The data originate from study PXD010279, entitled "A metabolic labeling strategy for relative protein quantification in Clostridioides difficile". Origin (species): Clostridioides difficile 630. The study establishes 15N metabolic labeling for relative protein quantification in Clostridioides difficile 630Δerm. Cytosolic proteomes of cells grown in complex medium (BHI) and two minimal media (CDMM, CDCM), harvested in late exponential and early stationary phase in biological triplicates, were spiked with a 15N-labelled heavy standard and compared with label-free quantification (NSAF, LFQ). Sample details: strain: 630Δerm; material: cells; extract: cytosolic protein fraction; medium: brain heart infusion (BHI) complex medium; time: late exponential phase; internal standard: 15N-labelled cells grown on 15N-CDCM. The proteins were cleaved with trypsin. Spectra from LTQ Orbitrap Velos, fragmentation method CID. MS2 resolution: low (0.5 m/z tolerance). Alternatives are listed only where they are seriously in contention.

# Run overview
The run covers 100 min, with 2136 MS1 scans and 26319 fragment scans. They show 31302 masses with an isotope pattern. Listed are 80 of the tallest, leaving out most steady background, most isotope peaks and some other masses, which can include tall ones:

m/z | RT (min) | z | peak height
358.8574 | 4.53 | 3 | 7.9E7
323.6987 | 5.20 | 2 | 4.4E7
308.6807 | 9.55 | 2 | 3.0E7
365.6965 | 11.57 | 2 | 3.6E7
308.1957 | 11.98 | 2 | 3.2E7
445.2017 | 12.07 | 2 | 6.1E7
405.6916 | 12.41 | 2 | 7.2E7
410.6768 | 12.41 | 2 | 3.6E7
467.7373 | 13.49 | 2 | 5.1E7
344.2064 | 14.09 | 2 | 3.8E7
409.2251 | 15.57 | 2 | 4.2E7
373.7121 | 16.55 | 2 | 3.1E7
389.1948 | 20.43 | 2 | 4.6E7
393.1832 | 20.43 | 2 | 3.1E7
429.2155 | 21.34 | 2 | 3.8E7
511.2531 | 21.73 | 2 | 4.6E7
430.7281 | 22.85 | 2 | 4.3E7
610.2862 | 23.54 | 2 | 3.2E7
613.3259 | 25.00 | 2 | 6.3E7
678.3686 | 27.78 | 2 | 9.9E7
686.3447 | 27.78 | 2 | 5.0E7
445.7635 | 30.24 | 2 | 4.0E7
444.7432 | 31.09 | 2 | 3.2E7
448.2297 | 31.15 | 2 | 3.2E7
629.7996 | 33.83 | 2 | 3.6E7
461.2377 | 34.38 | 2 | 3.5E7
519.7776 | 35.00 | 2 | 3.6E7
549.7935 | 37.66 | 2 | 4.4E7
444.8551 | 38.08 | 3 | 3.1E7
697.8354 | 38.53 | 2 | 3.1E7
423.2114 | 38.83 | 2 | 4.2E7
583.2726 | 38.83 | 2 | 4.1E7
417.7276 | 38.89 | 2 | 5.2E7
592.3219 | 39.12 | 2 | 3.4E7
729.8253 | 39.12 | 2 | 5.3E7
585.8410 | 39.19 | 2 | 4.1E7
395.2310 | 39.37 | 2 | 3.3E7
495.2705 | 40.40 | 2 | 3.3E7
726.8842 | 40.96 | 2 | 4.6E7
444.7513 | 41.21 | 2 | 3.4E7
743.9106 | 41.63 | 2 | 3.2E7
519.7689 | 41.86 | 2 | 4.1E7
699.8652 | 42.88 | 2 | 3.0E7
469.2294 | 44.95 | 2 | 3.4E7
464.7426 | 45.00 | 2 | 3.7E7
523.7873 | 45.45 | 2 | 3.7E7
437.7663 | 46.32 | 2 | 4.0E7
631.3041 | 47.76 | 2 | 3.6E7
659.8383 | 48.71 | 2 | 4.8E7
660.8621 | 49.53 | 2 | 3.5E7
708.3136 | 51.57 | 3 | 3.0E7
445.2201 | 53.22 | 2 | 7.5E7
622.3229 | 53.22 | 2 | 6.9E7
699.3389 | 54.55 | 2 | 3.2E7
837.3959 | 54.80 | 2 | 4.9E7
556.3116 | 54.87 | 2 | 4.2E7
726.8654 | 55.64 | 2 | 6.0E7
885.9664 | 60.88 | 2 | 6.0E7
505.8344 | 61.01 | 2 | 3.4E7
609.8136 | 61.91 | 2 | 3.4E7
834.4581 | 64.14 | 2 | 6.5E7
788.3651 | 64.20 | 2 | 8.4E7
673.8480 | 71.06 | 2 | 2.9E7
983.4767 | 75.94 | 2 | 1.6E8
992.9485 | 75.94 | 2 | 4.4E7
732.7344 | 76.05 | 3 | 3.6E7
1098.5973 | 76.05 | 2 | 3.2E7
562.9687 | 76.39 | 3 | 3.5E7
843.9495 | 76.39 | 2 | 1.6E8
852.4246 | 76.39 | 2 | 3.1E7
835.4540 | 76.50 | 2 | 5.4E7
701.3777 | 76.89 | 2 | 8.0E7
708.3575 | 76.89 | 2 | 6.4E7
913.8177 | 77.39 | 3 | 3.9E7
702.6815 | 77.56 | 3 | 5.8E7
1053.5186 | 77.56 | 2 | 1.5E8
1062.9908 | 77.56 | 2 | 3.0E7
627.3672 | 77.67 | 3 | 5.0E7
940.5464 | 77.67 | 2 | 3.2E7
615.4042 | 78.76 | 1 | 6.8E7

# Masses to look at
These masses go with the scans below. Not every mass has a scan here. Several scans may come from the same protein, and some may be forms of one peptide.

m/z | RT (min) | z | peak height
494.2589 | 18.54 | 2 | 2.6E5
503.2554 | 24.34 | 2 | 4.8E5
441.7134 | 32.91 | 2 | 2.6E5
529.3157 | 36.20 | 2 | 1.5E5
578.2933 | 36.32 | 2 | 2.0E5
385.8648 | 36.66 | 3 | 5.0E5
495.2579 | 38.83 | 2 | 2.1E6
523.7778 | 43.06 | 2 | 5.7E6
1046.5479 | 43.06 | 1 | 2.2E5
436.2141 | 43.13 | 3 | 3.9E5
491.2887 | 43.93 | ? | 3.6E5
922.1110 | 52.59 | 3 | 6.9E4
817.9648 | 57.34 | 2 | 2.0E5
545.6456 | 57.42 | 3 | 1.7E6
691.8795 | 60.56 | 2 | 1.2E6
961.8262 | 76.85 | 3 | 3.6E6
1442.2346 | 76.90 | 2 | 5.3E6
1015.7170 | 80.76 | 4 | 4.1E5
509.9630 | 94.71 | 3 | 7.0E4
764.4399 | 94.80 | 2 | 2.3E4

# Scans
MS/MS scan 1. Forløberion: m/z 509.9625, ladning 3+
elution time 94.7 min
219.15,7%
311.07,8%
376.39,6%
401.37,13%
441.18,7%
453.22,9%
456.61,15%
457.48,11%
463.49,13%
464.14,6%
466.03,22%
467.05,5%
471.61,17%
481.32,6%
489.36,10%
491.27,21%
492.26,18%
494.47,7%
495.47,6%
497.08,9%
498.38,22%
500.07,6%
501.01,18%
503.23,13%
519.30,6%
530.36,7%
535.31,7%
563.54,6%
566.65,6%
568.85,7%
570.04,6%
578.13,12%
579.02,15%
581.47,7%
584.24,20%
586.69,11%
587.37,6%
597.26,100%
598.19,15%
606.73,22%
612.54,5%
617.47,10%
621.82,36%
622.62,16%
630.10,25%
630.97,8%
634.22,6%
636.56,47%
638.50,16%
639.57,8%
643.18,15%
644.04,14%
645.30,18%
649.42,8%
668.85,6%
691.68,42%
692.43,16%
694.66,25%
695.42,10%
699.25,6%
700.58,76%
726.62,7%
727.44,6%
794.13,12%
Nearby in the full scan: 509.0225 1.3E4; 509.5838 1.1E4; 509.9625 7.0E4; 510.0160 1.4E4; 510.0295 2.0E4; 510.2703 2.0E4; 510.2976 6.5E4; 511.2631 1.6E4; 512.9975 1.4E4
Ranking:
1. KQVIEEALKEGGVK, secure
Interpreted peaks: 489.36: y5, 617.47: y6, 401.37: y8^2, 466.03: y9^2, 530.36: y10^2, 586.69: y11^2, 636.56: y12^2, 700.58: y13^2, 691.68: b13^2

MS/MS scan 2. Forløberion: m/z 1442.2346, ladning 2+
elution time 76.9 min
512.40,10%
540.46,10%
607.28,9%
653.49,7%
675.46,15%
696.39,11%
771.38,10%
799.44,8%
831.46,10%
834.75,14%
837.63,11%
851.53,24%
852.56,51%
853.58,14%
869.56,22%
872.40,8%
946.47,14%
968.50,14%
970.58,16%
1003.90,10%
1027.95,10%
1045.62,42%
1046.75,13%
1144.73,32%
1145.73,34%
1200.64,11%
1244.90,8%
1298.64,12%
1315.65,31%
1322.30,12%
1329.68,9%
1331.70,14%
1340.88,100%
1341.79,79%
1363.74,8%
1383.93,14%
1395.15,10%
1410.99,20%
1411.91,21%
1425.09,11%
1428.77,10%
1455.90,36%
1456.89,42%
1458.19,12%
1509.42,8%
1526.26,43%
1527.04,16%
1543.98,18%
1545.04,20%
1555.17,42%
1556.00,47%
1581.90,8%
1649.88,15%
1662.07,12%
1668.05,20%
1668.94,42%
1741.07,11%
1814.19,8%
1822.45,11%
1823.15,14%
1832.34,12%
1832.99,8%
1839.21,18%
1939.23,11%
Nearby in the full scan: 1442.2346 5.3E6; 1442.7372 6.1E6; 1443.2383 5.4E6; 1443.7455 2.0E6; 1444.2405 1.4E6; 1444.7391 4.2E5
Ranking:
1. QIGEEVNVPSYIVDPVVVDELEDVAR, probable
Interpreted peaks: 831.46: y7, 946.47: y8, 1045.62: y9, 1144.73: y10, 1340.88: y12, 1455.90: y13, 1555.17: y14, 1668.05: y15, 834.75: y15^2, 869.56: b8, 1329.68: b12, 1428.77: b13, 1543.98: b14, 1839.21: b17, 540.46: b5-17, 851.53: b8-18, 852.56: b8-17, 1411.91: b13-17, 853.58: b8-17 M+1, 1046.75: y9 M+1, 1341.79: y12 M+1, 1545.04: b14 M+1, 1556.00: y14 M+1

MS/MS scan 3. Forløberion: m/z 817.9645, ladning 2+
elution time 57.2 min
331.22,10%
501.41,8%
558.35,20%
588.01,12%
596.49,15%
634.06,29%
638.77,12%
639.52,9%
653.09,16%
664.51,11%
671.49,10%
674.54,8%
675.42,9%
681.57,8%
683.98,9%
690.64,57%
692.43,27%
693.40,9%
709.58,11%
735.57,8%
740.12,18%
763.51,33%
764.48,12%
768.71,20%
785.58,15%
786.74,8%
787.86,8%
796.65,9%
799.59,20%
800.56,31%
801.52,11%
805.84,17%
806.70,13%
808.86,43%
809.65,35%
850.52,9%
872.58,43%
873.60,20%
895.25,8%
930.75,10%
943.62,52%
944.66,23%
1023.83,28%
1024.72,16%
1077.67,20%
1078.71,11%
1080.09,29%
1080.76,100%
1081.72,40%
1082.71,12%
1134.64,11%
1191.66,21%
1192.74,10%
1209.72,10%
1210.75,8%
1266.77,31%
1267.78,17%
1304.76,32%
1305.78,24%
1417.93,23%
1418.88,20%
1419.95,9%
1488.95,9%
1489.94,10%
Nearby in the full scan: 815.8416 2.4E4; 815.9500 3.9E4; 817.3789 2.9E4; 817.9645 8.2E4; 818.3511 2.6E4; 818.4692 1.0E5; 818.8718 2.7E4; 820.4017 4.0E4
Ranking:
1. VGVLGEHASNLGGIIAK, secure
Interpreted peaks: 331.22: y3, 501.41: y5, 558.35: y6, 671.49: y7, 785.58: y8, 872.58: y9, 943.62: y10, 1080.76: y11, 1209.72: y12, 1266.77: y13, 634.06: y13^2, 690.64: y14^2, 740.12: y15^2, 768.71: y16^2, 692.43: b7, 763.51: b8, 850.52: b9, 1077.67: b11, 1134.64: b12, 1191.66: b13, 1304.76: b14, 653.09: b14^2, 1417.93: b15, 709.58: b15^2, 1488.95: b16, 664.51: a7, 596.49: b13^2 or y12-18^2, 808.86: precursor-18^2, 693.40: b7 M+1, 764.48: b8 M+1, 786.74: y8 M+1, 873.60: y9 M+1, 944.66: y10 M+1, 1078.71: b11 M+1, 1081.72: y11 M+1, 1210.75: y12 M+1, 1267.78: y13 M+1, 1305.78: b14 M+1, 1418.88: b15 M+1, 1489.94: b16 M+1

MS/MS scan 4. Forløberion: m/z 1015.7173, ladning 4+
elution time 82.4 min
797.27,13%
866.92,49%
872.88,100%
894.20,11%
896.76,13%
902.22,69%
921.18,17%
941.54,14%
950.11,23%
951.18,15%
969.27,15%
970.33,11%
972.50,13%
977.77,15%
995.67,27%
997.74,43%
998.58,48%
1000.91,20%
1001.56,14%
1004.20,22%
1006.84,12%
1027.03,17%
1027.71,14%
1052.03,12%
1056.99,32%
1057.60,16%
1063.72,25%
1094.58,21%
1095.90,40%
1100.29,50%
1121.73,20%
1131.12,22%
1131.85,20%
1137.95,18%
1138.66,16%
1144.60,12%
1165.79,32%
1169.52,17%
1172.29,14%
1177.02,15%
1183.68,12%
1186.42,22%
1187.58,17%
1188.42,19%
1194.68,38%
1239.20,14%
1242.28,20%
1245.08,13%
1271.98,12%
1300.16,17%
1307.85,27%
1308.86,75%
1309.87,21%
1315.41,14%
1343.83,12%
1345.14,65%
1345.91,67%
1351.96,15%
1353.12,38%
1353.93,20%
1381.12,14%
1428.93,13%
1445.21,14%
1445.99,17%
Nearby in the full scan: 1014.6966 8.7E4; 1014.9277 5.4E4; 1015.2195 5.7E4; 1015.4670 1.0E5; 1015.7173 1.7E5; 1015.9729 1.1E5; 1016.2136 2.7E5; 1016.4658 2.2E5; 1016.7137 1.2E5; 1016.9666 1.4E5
Ranking: no peptide assigned

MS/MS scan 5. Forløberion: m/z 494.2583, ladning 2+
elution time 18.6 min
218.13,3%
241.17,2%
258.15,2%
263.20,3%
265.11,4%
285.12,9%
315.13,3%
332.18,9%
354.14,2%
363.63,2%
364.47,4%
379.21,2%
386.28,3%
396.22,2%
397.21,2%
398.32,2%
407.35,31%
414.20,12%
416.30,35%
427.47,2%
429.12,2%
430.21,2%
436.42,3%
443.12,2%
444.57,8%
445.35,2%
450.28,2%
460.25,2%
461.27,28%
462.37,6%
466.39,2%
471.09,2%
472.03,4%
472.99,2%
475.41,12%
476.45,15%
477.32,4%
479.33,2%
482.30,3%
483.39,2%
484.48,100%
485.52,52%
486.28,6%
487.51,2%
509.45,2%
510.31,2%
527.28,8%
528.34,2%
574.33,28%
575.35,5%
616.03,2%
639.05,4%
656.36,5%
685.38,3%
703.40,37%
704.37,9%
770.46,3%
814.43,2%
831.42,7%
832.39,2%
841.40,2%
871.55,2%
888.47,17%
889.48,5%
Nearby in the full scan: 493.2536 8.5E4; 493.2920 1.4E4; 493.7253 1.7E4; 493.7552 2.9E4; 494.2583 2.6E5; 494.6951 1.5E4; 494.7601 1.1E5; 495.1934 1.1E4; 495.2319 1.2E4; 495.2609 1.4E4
Ranking:
1. VGQEIENAK, secure
Interpreted peaks: 218.13: y2, 332.18: y3, 461.27: y4, 574.33: y5, 703.40: y6, 831.42: y7, 416.30: y7^2, 888.47: y8, 444.57: y8^2, 285.12: b3, 414.20: b4, 527.28: b5, 656.36: b6, 770.46: b7, 841.40: b8, 315.13: y3-17, 685.38: y6-18, 407.35: y7-18^2, 396.22: b4-18, 510.31: b5-17, 462.37: y4 M+1, 528.34: b5 M+1, 575.35: y5 M+1, 704.37: y6 M+1, 832.39: y7 M+1, 889.48: y8 M+1

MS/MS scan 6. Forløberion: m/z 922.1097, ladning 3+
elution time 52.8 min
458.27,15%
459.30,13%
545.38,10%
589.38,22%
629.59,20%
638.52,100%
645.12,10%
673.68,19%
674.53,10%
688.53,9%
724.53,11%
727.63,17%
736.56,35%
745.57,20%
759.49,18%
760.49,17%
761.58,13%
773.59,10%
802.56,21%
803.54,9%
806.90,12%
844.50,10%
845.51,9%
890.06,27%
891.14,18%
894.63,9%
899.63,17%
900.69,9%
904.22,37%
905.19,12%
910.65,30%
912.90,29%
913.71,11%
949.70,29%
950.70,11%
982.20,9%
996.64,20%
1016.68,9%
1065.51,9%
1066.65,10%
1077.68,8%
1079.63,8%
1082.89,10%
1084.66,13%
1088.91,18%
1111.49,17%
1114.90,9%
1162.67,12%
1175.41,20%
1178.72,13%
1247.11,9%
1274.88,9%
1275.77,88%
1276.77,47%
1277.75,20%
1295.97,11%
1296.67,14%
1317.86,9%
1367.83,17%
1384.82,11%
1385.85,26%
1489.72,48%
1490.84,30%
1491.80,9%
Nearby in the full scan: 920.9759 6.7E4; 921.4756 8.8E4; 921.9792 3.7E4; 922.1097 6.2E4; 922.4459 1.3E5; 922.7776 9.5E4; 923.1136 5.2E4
Ranking:
1. SEAQGATKPSNMDTAPTQFNVTDVVR, secure
Interpreted peaks: 589.38: y5, 688.53: y6, 802.56: y7, 949.70: y8, 1077.68: y9, 1178.72: y10, 1275.77: y11, 638.52: y11^2, 724.53: y13^2, 904.22: y16^2, 996.64: y18^2, 1175.41: y22^2, 1274.88: y24^2, 1489.72: b15, 745.57: b15^2, 844.50: b17^2, 982.20: b19^2, 1088.91: b21^2, 1295.97: b25^2, 736.56: b15-18^2, 899.63: b18-18^2, 1079.63: b21-18^2, 803.54: y7 M+1, 950.70: y8 M+1, 1276.77: y11 M+1, 1490.84: b15 M+1

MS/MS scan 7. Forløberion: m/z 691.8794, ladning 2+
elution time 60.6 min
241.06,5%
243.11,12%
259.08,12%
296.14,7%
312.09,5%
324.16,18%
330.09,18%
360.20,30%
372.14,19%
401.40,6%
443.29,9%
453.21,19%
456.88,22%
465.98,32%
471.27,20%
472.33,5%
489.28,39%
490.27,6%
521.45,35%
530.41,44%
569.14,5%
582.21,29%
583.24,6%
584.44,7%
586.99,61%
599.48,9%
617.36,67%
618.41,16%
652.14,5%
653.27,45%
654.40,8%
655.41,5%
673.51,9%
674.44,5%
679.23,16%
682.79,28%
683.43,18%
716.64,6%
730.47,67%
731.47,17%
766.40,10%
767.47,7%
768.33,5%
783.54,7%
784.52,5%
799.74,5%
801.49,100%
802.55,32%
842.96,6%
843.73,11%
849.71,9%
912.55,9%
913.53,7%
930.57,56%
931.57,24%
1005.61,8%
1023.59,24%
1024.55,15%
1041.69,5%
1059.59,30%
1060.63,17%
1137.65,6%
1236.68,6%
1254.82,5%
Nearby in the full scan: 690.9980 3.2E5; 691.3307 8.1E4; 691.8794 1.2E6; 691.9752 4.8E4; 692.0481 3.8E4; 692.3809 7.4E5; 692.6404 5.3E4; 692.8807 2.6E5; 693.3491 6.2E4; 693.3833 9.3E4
Compared with scan 1, this peptide measures about 145.12 Da lighter. Shared peaks include scan 1's y5, y6, y8^2, y9^2, y10^2 and y11^2.
Ranking:
1. [-17.0265]-QVIEEALKEGGVK, secure
Interpreted peaks: 360.20: y4, 489.28: y5, 617.36: y6, 730.47: y7, 801.49: y8, 401.40: y8^2, 930.57: y9, 465.98: y9^2, 1059.59: y10, 530.41: y10^2, 586.99: y11^2, 324.16: b3, 453.21: b4, 582.21: b5, 653.27: b6, 766.40: b7, 1023.59: b9, 1137.65: b11, 1236.68: b12, 471.27: y5-18, 783.54: y8-18, 912.55: y9-18, 456.88: y9-18^2, 1041.69: y10-18, 521.45: y10-18^2, 1254.82: y12-17, 1005.61: b9-18, 296.14: a3, 682.79: precursor-18^2, 490.27: y5 M+1, 583.24: b5 M+1, 618.41: y6 M+1, 654.40: b6 M+1, 731.47: y7 M+1, 802.55: y8 M+1, 931.57: y9 M+1, 1024.55: b9 M+1, 1060.63: y10 M+1

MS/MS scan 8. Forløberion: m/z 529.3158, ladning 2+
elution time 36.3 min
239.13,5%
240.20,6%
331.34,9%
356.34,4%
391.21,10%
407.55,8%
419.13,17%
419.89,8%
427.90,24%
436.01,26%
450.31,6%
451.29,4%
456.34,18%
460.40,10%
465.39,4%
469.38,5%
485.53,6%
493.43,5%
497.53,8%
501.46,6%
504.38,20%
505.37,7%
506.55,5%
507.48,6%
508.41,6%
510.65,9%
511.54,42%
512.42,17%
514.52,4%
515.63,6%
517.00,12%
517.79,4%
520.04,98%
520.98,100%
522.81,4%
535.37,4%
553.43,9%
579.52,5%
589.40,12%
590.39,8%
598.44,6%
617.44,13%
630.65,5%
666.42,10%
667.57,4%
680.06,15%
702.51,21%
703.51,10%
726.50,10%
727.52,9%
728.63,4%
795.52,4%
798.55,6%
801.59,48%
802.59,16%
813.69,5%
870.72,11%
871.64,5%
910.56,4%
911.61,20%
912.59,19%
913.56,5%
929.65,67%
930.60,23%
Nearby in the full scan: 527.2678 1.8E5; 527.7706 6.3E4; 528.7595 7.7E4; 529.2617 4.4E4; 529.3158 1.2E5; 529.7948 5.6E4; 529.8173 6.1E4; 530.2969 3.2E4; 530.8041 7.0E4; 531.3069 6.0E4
Ranking:
1. KQVIEEALK, secure
Interpreted peaks: 331.34: y3, 460.40: y4, 589.40: y5, 702.51: y6, 801.59: y7, 929.65: y8, 465.39: y8^2, 356.34: b3, 469.38: b4, 598.44: b5, 798.55: b7, 911.61: b8, 240.20: b2-17, 456.34: b8^2 or y8-18^2, 520.04: precursor-18^2, 703.51: y6 M+1, 802.59: y7 M+1, 930.60: y8 M+1

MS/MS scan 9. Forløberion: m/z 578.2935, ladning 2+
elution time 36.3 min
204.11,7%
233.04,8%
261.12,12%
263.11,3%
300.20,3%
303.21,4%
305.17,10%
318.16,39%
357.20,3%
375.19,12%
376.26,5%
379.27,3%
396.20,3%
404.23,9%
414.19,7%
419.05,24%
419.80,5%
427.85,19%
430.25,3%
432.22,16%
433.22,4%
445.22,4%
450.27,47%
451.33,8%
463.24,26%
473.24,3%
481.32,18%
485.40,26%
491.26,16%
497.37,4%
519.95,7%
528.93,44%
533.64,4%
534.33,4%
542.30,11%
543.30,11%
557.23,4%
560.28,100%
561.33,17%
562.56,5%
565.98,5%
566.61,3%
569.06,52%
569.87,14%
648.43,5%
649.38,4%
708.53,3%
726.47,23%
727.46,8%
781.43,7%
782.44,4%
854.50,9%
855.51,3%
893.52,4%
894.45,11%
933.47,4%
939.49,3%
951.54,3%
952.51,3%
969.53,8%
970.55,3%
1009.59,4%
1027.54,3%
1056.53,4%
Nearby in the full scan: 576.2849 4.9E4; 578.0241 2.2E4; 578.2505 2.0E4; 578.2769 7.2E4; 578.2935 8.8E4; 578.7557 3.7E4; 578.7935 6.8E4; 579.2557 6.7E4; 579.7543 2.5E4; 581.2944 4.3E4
Ranking:
1. VSDQFEFRK, secure
Interpreted peaks: 303.21: y2, 450.27: y3, 726.47: y5, 854.50: y6, 427.85: y6^2, 969.53: y7, 485.40: y7^2, 1056.53: y8, 528.93: y8^2, 430.25: b4, 1009.59: b8, 432.22: y3-18, 708.53: y5-18, 951.54: y7-18, 952.51: y7-17, 560.28: b5-17, 569.06: precursor-18^2, 451.33: y3 M+1, 561.33: b5-17 M+1, 727.46: y5 M+1, 855.51: y6 M+1, 970.55: y7 M+1

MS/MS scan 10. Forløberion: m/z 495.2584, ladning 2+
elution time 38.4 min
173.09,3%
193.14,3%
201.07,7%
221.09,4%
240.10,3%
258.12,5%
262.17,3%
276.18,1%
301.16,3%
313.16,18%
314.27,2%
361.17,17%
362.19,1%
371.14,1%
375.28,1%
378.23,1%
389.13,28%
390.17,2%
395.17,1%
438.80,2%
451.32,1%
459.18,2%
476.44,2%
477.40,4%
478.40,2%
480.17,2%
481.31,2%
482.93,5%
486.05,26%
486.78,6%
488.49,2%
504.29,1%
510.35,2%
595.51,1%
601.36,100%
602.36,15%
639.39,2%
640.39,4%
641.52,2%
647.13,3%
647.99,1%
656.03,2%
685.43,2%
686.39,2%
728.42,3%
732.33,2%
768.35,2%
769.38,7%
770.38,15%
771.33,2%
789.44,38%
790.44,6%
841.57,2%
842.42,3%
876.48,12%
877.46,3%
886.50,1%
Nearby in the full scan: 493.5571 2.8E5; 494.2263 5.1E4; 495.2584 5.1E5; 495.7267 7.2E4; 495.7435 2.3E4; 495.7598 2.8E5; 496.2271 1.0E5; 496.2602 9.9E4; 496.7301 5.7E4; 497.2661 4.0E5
Ranking:
1. ISGMPEISR, secure
Interpreted peaks: 262.17: y2, 375.28: y3, 601.36: y5, 301.16: y5^2, 732.33: y6, 789.44: y7, 876.48: y8, 438.80: y8^2, 201.07: b2, 258.12: b3, 389.13: b4, 728.42: b7, 240.10: b3-18, 173.09: a2, 361.17: a4, 390.17: b4 M+1, 602.36: y5 M+1, 790.44: y7 M+1, 877.46: y8 M+1

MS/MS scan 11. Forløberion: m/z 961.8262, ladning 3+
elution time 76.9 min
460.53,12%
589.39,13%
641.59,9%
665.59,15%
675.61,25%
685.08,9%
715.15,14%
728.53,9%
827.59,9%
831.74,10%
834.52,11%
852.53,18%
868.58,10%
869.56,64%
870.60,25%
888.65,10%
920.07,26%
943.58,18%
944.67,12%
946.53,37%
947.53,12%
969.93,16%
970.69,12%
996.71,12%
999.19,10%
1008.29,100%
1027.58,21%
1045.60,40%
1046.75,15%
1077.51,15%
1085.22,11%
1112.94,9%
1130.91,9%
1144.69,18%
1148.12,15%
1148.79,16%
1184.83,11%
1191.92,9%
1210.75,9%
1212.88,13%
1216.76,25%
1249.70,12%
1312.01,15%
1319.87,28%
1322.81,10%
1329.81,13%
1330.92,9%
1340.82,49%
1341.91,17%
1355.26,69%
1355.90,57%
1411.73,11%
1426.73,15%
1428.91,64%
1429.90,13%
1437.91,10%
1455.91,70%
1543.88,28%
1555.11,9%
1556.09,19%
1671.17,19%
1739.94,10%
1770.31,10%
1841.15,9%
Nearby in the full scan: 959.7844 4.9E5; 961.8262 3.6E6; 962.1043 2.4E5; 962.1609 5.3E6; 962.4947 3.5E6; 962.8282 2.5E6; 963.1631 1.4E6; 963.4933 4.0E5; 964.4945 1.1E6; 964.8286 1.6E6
The same neutral mass as scan 2, in a different charge state and at about the same time. Recurring here: that scan's b13, b14, y8, y9, y10, y12, y13 and y15^2.
Ranking:
1. QIGEEVNVPSYIVDPVVVDELEDVAR, probable
Interpreted peaks: 589.39: y5, 946.53: y8, 1045.60: y9, 1144.69: y10, 1340.82: y12, 1455.91: y13, 728.53: y13^2, 834.52: y15^2, 1008.29: y18^2, 869.56: b8, 1216.76: b11, 1329.81: b12, 665.59: b12^2, 1428.91: b13, 715.15: b13^2, 1543.88: b14, 1739.94: b16, 920.07: b17^2, 969.93: b18^2, 1148.12: b21^2, 1212.88: b22^2, 1319.87: b24^2, 1355.26: b25^2, 1322.81: y12-18, 999.19: y18-18^2, 852.53: b8-17, 947.53: y8 M+1, 1046.75: y9 M+1, 1330.92: b12 M+1, 1341.91: y12 M+1, 1429.90: b13 M+1

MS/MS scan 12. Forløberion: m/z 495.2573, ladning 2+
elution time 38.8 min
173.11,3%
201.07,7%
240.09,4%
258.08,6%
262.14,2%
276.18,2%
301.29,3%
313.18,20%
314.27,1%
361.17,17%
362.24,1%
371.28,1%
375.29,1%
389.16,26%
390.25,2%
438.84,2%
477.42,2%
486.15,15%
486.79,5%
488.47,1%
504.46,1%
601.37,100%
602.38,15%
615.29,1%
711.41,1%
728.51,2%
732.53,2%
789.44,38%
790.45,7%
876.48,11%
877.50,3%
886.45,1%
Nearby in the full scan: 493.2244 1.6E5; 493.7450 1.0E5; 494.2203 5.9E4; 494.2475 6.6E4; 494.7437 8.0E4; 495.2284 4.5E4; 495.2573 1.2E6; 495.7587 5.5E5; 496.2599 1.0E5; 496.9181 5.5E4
The same precursor as scan 10 and at about the same time. The peaks in common include scan 10's b4, y2, y3, y5, y5^2, y6, y7 and y8.
Ranking:
1. ISGMPEISR, secure
Interpreted peaks: 262.14: y2, 375.29: y3, 601.37: y5, 301.29: y5^2, 732.53: y6, 789.44: y7, 876.48: y8, 201.07: b2, 258.08: b3, 389.16: b4, 615.29: b6, 240.09: b3-18, 173.11: a2, 361.17: a4, 390.25: b4 M+1, 602.38: y5 M+1, 790.45: y7 M+1, 877.50: y8 M+1

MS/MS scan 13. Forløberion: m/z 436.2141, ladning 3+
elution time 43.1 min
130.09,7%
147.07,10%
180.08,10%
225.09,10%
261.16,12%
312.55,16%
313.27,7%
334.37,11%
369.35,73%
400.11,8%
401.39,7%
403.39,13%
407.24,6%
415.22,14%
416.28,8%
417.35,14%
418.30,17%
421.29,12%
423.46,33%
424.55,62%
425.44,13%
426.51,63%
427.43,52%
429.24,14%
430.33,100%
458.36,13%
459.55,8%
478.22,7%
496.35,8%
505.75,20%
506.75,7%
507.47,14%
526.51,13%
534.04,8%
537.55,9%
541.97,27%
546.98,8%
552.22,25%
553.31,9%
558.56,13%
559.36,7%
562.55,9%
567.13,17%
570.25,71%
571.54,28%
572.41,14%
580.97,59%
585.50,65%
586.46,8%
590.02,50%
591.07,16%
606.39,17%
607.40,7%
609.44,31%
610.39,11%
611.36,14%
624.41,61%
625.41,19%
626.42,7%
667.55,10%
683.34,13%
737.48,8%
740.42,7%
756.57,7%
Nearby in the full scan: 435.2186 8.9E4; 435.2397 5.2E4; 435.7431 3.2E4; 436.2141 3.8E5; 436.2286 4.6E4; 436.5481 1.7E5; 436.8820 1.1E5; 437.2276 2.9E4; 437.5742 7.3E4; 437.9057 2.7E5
Ranking:
1. HSSEEIGKYEK, secure
Interpreted peaks: 147.07: y1, 624.41: y5, 737.48: y6, 369.35: y6^2, 541.97: y9^2, 585.50: y10^2, 225.09: b2, 570.25: b5, 683.34: b6, 740.42: b7, 580.97: b10^2, 130.09: y1-17, 421.29: y3-18, 507.47: b9-18^2, 430.33: precursor-18^3, 625.41: y5 M+1

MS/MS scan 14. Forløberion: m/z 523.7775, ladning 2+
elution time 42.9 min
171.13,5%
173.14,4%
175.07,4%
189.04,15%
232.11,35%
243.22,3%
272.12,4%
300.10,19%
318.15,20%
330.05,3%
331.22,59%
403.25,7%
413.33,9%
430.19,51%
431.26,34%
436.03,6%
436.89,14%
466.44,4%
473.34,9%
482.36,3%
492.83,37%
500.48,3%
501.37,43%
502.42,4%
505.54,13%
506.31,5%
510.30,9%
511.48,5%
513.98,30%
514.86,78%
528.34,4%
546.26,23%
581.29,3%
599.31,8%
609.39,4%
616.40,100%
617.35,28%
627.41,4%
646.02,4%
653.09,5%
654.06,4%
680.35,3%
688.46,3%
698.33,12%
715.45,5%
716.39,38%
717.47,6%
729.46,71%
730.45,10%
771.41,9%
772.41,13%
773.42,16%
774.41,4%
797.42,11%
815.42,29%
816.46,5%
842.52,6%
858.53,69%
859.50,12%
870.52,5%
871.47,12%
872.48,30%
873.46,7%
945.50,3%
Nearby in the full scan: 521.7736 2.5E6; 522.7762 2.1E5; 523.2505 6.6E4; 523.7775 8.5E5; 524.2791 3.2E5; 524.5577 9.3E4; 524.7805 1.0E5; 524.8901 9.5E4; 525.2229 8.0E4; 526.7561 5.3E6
Ranking:
1. TSELDAVVGR, secure
Interpreted peaks: 175.07: y1, 232.11: y2, 331.22: y3, 501.37: y5, 616.40: y6, 729.46: y7, 858.53: y8, 945.50: y9, 473.34: y9^2, 189.04: b2, 318.15: b3, 546.26: b5, 617.35: b6, 716.39: b7, 815.42: b8, 872.48: b9, 171.13: b2-18, 300.10: b3-18, 528.34: b5-18, 698.33: b7-18, 797.42: b8-18, 403.25: a4, 688.46: a7, 413.33: y4-17 or b4-18, 430.19: y4 or y8^2, 599.31: b6-18 or y6-17, 514.86: precursor-18^2, 502.42: y5 M+1, 717.47: b7 M+1, 730.45: y7 M+1, 816.46: b8 M+1, 859.50: y8 M+1, 873.46: b9 M+1

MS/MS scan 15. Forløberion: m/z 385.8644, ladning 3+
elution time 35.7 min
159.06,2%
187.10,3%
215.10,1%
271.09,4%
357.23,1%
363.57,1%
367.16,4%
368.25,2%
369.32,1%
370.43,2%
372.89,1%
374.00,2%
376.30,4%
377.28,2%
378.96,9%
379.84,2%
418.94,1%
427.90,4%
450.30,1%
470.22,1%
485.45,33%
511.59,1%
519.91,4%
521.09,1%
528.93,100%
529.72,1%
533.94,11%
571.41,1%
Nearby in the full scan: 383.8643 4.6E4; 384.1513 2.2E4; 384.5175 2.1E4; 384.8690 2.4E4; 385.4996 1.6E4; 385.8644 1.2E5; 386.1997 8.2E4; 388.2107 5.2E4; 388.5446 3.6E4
The same neutral mass as scan 9, in a different charge state. Recurring here: scan 9's y6^2, y7^2 and y8^2.
Ranking:
1. VSDQFEFRK, secure
Interpreted peaks: 427.90: y6^2, 485.45: y7^2, 528.93: y8^2, 187.10: b2, 519.91: y8-18^2, 159.06: a2

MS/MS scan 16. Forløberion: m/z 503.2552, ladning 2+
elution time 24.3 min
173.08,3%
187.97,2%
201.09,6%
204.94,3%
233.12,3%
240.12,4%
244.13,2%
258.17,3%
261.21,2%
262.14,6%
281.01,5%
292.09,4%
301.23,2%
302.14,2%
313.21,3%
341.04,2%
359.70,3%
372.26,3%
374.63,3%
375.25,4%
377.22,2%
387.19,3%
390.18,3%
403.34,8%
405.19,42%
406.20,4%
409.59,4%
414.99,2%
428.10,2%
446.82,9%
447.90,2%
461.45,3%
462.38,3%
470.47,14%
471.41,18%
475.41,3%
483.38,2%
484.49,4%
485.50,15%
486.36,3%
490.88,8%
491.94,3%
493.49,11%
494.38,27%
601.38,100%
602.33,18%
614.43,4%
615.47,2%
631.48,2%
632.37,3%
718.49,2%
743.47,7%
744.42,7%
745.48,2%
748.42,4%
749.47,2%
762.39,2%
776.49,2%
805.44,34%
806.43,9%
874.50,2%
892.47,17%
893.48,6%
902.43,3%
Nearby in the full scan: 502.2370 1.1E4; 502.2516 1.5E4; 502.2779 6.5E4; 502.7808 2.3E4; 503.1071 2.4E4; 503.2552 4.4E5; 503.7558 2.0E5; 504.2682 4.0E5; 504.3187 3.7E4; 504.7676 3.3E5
Against scan 10, the neutral mass is about 15.99 Da heavier. Shared peaks include that scan's b2, b3, y2, y3, y5 and y5^2. Moved by the same mass: that scan's b4 to 405.19, b7 to 744.42, y6 to 748.42, y7 to 805.44, y8 to 892.47.
Ranking:
1. ISGM[+15.9949]PEISR, secure
Interpreted peaks: 262.14: y2, 375.25: y3, 601.38: y5, 301.23: y5^2, 748.42: y6, 805.44: y7, 403.34: y7^2, 892.47: y8, 446.82: y8^2, 201.09: b2, 258.17: b3, 405.19: b4, 744.42: b7, 874.50: y8-18, 240.12: b3-18, 387.19: b4-18, 173.08: a2, 494.38: precursor-18^2, 406.20: b4 M+1, 602.33: y5 M+1, 745.48: b7 M+1, 749.47: y6 M+1, 806.43: y7 M+1, 893.48: y8 M+1

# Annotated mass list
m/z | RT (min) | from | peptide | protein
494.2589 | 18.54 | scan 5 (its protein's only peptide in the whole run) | VGQEIENAK | Cell wall biosynthesis protein (Q18BK9) (rests on one peptide)
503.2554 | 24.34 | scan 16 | ISGM[+15.9949]PEISR | buk
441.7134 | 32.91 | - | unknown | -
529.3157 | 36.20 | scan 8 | KQVIEEALK | buk
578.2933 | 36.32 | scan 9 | VSDQFEFRK | buk
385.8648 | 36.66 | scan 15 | VSDQFEFRK | buk
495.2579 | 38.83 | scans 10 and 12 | ISGMPEISR | buk
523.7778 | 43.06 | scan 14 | TSELDAVVGR | buk
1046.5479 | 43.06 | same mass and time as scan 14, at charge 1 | TSELDAVVGR | buk
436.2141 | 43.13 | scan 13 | HSSEEIGKYEK | buk
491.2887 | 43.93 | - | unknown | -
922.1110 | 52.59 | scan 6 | SEAQGATKPSNMDTAPTQFNVTDVVR | cwp84
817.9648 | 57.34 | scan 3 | VGVLGEHASNLGGIIAK | buk
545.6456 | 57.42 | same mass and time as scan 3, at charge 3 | VGVLGEHASNLGGIIAK | buk
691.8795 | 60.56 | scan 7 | [-17.0265]-QVIEEALKEGGVK | buk
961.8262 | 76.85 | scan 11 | QIGEEVNVPSYIVDPVVVDELEDVAR | buk
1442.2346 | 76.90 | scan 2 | QIGEEVNVPSYIVDPVVVDELEDVAR | buk
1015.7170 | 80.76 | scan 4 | unknown | -
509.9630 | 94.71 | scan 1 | KQVIEEALKEGGVK | buk
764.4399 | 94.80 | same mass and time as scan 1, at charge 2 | KQVIEEALKEGGVK | buk

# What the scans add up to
- Scans 1, 2, 3, 7, 8, 9, 10, 11, 12, 13, 14, 15 and 16: 9 peptides of Probable butyrate kinase (buk, Q18CK3). These scans cover residues 35-77 and 101-152 of its 359 residues.